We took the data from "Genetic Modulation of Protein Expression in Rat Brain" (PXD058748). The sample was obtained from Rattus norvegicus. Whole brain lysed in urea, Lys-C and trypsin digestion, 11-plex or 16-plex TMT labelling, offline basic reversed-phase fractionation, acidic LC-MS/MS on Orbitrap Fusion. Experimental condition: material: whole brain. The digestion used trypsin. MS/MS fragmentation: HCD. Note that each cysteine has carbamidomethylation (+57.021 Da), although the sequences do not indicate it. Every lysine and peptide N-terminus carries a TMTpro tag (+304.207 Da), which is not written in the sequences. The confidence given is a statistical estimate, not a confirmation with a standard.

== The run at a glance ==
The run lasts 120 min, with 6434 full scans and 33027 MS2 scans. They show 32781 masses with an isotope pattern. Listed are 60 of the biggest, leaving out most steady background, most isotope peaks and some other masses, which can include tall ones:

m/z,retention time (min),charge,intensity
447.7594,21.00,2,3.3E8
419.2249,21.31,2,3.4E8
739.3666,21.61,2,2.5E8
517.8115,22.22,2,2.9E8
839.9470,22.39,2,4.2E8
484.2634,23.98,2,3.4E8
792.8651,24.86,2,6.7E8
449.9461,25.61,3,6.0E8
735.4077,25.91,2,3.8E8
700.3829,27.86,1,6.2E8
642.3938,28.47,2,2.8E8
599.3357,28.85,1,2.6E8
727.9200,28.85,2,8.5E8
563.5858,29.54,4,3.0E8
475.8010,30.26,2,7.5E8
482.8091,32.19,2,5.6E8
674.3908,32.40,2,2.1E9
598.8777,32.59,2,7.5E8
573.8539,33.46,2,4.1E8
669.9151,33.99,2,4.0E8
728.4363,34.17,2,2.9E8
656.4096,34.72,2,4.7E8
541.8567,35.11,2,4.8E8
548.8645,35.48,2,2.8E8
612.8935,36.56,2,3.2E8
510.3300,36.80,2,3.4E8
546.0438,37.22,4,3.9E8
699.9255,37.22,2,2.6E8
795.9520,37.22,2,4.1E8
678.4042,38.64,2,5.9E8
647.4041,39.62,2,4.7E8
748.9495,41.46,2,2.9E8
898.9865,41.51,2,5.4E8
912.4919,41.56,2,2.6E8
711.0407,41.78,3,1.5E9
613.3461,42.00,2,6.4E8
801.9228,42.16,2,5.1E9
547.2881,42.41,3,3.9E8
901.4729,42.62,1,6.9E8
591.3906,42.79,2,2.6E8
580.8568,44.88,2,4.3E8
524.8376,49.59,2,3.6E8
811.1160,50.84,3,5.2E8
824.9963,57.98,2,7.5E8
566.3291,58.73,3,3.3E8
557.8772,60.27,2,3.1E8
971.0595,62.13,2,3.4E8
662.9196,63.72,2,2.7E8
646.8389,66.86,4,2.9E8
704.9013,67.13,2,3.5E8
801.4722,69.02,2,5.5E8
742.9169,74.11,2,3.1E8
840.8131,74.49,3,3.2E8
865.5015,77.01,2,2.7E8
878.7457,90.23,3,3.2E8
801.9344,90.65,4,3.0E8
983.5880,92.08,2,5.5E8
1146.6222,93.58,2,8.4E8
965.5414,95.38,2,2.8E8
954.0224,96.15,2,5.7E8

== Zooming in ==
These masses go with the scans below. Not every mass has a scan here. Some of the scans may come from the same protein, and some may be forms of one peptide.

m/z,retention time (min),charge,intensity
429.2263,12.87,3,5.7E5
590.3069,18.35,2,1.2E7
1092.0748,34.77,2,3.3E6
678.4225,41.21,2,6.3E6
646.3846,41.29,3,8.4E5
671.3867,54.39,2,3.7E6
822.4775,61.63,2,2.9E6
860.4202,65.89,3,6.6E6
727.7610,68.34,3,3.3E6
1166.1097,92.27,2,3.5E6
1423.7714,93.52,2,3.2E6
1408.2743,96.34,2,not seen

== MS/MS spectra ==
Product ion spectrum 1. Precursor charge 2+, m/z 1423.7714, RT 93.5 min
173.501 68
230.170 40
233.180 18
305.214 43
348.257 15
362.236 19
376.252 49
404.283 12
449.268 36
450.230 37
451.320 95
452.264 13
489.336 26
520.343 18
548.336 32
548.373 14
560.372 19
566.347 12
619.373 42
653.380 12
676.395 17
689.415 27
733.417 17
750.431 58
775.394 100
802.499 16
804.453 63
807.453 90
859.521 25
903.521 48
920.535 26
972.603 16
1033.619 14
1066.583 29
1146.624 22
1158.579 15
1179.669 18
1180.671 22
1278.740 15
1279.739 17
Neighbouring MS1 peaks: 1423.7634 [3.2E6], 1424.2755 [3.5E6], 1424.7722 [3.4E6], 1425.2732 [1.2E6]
Assignments:
451.320 → y1
807.453 → y5
804.453 → b7
750.431 → y4
903.521 → b8
305.214 → whole tag
619.373 → b4
449.268 → b2
548.336 → b3
1066.583 → b9
920.535 → y6
1180.671 → b10 isotope
362.236 → b1
1179.669 → b10
520.343 → a3
733.417 → b6
676.395 → b5
1279.739 → b11 isotope
1278.740 → b11
1033.619 → y7
566.347 → y2
653.380 → y3
Ranking:
#1 GSVAGGAVYLVYDQELLGPSDK (prob. 99%)

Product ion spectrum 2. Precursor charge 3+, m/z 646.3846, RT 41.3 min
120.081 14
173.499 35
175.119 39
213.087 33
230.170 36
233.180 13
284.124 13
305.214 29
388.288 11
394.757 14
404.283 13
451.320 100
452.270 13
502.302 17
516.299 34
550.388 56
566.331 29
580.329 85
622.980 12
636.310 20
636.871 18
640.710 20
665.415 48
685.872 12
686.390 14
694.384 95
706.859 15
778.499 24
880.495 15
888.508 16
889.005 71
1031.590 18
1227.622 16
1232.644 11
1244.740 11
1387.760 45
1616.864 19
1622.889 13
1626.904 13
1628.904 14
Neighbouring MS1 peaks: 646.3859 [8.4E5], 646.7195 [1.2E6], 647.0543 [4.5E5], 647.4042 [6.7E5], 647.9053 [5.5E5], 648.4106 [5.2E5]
Assignments:
451.320 → y1
694.384 → b9(2+)
580.329 → b7(2+)
550.388 → y2
665.415 → y3
1387.760 → b9
516.299 → b6(2+)
305.214 → whole tag
778.499 → y4
640.710 → parent-NH3(3+)
1031.590 → b6
636.871 → b8(2+)
686.390 → b3-NH3
452.270 → b5(2+)
685.872 → b9-NH3(2+)
Ranking:
#1 RQNLSQQLDVK (prob. 99%)

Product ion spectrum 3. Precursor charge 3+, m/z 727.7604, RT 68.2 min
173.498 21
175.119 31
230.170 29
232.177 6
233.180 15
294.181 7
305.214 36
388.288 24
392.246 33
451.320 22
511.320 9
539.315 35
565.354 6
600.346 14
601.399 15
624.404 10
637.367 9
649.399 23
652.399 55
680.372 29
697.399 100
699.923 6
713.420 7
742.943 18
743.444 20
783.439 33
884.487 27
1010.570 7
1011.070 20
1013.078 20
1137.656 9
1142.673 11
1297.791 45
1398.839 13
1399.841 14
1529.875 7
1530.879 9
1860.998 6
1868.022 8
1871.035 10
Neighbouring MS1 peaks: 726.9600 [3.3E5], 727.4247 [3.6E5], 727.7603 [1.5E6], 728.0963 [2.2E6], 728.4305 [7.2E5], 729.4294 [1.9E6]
Assignments:
697.399 → y6
652.399 → b3
1297.791 → y9
305.214 → whole tag
539.315 → b2
783.439 → b4
392.246 → b1
175.119 → y1
680.372 → y6-NH3
884.487 → b5
649.399 → y9(2+)
743.444 → b8(2+) isotope
742.943 → b8(2+)
601.399 → int. PAK
600.346 → y5
1399.841 → y10 isotope
1398.839 → y10
624.404 → a3
511.320 → a2
1530.879 → y11 isotope
1529.875 → y11
294.181 → int. PPV
699.923 → y10(2+)
565.354 → y7(2+)
Ranking:
#1 SFLMTPAKPPVTQR (prob. 99%)

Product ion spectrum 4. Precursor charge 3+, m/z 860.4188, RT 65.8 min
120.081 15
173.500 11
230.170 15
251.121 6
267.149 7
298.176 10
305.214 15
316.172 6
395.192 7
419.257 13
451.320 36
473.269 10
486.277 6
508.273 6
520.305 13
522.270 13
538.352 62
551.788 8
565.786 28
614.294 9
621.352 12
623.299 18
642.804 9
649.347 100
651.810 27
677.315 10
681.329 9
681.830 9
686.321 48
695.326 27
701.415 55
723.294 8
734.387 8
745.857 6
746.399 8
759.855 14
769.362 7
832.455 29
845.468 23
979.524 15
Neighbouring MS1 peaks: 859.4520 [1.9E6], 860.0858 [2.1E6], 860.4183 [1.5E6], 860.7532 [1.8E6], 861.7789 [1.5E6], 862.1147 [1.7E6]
Assignments:
649.347 → b3
538.352 → y2
701.415 → y3
451.320 → y1
832.455 → y4
845.468 → b5
120.081 → F immonium
979.524 → y5
305.214 → whole tag
419.257 → b1
520.305 → b2
621.352 → a3
746.399 → b4
Ranking:
#1 NTEPVM[Oxidation]DSDGSFFMYSK (prob. 90%)

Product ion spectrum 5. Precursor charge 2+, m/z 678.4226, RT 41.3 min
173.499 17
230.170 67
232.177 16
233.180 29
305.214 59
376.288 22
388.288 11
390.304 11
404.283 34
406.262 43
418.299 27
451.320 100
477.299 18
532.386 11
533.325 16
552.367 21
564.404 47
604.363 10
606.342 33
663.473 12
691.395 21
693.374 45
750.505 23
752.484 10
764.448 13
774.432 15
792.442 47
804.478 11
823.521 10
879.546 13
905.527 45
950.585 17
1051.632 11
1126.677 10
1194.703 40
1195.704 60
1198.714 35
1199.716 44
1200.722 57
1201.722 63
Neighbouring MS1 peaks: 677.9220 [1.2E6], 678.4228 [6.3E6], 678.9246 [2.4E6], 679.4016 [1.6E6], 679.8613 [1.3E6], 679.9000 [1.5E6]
Assignments:
451.320 → y1
305.214 → whole tag
905.527 → b6
404.283 → b1
376.288 → a1
691.395 → b4
552.367 → y2
533.325 → b2
804.478 → b5
823.521 → y5
752.484 → y4
604.363 → b3
Ranking:
#1 VEASITK (prob. 99%)

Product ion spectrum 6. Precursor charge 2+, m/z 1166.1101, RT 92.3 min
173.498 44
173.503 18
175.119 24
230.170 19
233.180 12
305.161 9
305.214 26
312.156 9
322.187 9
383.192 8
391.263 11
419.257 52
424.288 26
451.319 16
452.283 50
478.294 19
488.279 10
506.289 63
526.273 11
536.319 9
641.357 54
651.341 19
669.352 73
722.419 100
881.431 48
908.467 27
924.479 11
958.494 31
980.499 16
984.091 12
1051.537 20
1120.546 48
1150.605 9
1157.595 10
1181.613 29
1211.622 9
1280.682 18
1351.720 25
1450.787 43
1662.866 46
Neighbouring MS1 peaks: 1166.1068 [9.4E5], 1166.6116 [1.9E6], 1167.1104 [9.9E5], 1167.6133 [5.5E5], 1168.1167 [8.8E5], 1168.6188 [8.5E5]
Assignments:
722.419 → y6
669.352 → b3
506.289 → b2
641.357 → a3
419.257 → b1
881.431 → b5
1662.866 → y16
1450.787 → y14
1181.613 → y11
305.214 → whole tag
1351.720 → y13
175.119 → y1
1051.537 → b7
651.341 → b3-H2O
478.294 → a2
1280.682 → y12
980.499 → b6
924.479 → y8
391.263 → a1
488.279 → b2-H2O
1157.595 → parent-NH3(2+)
536.319 → y4
1150.605 → b8
322.187 → y2
305.161 → y2-NH3
312.156 → int. PDV
383.192 → int. PDVA
Ranking:
#1 NSYPDVAVGSLSDSVTIFR (prob. 99%)

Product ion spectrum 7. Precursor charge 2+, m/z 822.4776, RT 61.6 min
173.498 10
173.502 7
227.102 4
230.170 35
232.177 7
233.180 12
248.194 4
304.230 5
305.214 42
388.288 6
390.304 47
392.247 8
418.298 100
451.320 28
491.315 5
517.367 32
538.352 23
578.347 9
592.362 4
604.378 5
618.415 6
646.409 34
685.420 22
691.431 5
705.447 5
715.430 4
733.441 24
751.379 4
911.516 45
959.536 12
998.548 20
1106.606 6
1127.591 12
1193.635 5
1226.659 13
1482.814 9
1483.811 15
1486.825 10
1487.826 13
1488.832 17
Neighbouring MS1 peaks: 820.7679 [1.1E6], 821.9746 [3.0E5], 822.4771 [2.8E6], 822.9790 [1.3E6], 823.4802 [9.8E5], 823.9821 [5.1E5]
Assignments:
418.298 → b1
390.304 → a1
911.516 → y5
305.214 → whole tag
646.409 → b3
517.367 → b2
451.320 → y1
733.441 → b4
538.352 → y2
685.420 → y3
998.548 → y6
1226.659 → y8
959.536 → b6
1127.591 → y7
618.415 → a3
1106.606 → b7
1193.635 → b8
705.447 → a4
715.430 → b4-H2O
227.102 → int. PE
Ranking:
#1 IVESPEFSK (prob. 99%)

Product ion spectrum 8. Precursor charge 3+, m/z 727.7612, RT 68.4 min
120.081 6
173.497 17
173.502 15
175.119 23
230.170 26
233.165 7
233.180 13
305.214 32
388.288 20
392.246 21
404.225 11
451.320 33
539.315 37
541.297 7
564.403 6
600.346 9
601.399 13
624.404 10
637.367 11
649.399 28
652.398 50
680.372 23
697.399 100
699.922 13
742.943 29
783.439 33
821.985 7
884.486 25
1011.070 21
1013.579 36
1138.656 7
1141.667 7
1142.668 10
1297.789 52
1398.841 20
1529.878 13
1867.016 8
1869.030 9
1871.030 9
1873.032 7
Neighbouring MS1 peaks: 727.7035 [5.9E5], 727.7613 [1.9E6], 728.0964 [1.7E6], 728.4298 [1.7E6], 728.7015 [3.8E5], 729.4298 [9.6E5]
Same precursor as scan 3 and at about the same time. Recurring here: scan 3's y1, y5, y6, y9, y9(2+), y10, y10(2+) and y11.
Assignments:
697.399 → y6
1297.789 → y9
652.398 → b3
539.315 → b2
783.439 → b4
305.214 → whole tag
742.943 → b8(2+)
649.399 → y9(2+)
884.486 → b5
175.119 → y1
680.372 → y6-NH3
392.246 → b1
1398.841 → y10
1529.878 → y11
699.922 → y10(2+)
601.399 → int. PAK
404.225 → y3
624.404 → a3
600.346 → y5
821.985 → y12(2+)
120.081 → F immonium
Ranking:
#1 SFLMTPAKPPVTQR (prob. 99%)

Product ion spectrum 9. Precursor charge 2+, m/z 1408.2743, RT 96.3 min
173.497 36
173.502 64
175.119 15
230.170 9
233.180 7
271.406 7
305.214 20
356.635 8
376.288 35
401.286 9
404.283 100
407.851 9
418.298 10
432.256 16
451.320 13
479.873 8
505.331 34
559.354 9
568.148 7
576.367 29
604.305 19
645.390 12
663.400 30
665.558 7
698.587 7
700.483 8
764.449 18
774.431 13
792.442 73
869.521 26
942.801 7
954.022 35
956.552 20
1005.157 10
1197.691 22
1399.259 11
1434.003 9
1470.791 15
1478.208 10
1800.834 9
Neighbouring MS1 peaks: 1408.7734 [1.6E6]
Assignments:
404.283 → b1
792.442 → b5
376.288 → a1
505.331 → b2
663.400 → b4
576.367 → b3
869.521 → y9
1197.691 → y13
956.552 → y10
305.214 → whole tag
764.449 → a5
175.119 → y1
1470.791 → y16
774.431 → b5-H2O
645.390 → b4-H2O
1399.259 → parent-H2O(2+)
401.286 → y3
559.354 → y5
Ranking:
#1 VTASEPLETLGSEGALSPGGVASLLR (prob. 90%)

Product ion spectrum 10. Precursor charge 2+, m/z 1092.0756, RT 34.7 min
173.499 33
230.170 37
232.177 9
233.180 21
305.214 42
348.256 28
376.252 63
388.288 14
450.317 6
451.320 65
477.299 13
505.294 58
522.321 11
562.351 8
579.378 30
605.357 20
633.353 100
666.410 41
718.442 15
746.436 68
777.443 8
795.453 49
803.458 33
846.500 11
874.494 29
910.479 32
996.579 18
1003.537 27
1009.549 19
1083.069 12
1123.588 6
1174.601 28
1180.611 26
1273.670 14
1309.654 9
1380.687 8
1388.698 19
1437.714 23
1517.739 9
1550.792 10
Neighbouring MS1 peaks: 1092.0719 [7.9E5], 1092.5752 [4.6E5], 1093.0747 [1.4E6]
Assignments:
633.353 → b3
746.436 → b4
451.320 → y1
376.252 → b1
505.294 → b2
795.453 → y4
305.214 → whole tag
666.410 → y3
803.458 → b5
910.479 → y5
579.378 → y2
874.494 → b6
348.256 → a1
1174.601 → b9
1003.537 → b7
1180.611 → y8
1437.714 → y11
605.357 → a3
1388.698 → b11
1009.549 → y6
718.442 → a4
1273.670 → b10
477.299 → a2
1083.069 → parent-H2O(2+)
846.500 → a6
1550.792 → y12
1309.654 → y9
1517.739 → b12
562.351 → y2-NH3
777.443 → y4-H2O
1380.687 → y10
1123.588 → y7
Ranking:
#1 AEQLGAEGNVDESQK (prob. 99%)

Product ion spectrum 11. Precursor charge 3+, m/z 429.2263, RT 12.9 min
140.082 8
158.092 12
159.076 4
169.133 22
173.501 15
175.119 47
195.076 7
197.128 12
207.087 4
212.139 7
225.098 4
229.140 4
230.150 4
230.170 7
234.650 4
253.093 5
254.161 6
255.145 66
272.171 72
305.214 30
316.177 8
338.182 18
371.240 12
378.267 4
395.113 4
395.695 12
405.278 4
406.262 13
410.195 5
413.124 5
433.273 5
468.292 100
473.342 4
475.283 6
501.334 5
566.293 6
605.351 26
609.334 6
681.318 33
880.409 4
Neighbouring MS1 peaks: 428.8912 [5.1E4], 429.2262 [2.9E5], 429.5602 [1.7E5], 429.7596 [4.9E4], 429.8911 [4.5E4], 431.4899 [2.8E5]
Assignments:
468.292 → y4
272.171 → y2
255.145 → y2-NH3
175.119 → y1
681.318 → b3
305.214 → whole tag
605.351 → y5
169.133 → int. PV-CO
406.262 → b1
197.128 → int. PV
371.240 → y3
158.092 → y1-NH3
254.161 → y2-H2O
566.293 → b2
253.093 → int. DH
413.124 → int. CDH
880.409 → y7
234.650 → y4(2+)
225.098 → int. DH-CO
378.267 → a1
Ranking:
#1 TCDHPVPR (prob. 99%)

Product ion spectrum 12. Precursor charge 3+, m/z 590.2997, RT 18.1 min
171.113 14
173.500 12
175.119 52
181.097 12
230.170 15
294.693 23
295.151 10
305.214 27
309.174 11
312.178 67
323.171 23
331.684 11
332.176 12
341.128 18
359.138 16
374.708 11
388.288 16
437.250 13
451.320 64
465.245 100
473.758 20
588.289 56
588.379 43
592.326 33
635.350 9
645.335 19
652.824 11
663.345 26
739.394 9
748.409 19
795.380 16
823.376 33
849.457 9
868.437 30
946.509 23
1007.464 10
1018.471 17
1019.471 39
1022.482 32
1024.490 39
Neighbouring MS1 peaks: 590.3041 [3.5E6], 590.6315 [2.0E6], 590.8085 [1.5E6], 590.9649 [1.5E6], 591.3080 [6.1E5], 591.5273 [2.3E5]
Assignments:
465.245 → b1
451.320 → y1
588.379 → y2
823.376 → b4
305.214 → whole tag
663.345 → b3
294.693 → y2(2+)
946.509 → y5
473.758 → y5(2+)
645.335 → b3-H2O
748.409 → y3
341.128 → int. PTC-H2O
795.380 → a4
359.138 → int. PTC
437.250 → a1
374.708 → y3(2+)
652.824 → y8(2+)
635.350 → a3
849.457 → y4
Ranking:
#1 CPTCPTCHK (prob. 99%)
Probable co-eluting peptide: ATDFEHR, charge 2, m/z 590.31; its peaks: y1 175.119, y2 312.178, y4 588.289, b3 592.326, b4 739.394, b5 868.437

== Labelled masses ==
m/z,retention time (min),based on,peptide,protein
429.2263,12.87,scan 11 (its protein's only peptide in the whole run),TCDHPVPR,Cfp (rests on one peptide)
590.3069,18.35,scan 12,CPTCPTCHK,Igh-1a
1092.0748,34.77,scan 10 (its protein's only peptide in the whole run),AEQLGAEGNVDESQK,Luc7l1 (rests on one peptide)
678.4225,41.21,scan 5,VEASITK,C4
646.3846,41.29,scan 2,RQNLSQQLDVK,Atp2b4
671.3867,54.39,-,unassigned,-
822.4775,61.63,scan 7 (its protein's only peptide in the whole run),IVESPEFSK,Sec23ip (rests on one peptide)
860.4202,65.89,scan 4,NTEPVM[Oxidation]DSDGSFFMYSK,Igh-1a
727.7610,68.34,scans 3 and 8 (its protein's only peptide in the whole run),SFLMTPAKPPVTQR,Cracdl (rests on one peptide)
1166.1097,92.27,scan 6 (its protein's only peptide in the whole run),NSYPDVAVGSLSDSVTIFR,Itga6 (rests on one peptide)
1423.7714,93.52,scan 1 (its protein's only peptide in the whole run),GSVAGGAVYLVYDQELLGPSDK,Micos13 (rests on one peptide)
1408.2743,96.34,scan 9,VTASEPLETLGSEGALSPGGVASLLR,C4

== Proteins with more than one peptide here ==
- Scans 4 and 12: 2 peptides of Ig gamma-2B chain C region (Igh-1a, P20761). These scans cover residues 106-114 and 279-295 of its 333 residues.
- Scans 5 and 9: 2 peptides of Complement C4 (C4, P08649). These scans cover residues 975-1000 and 1163-1169 of its 1737 residues.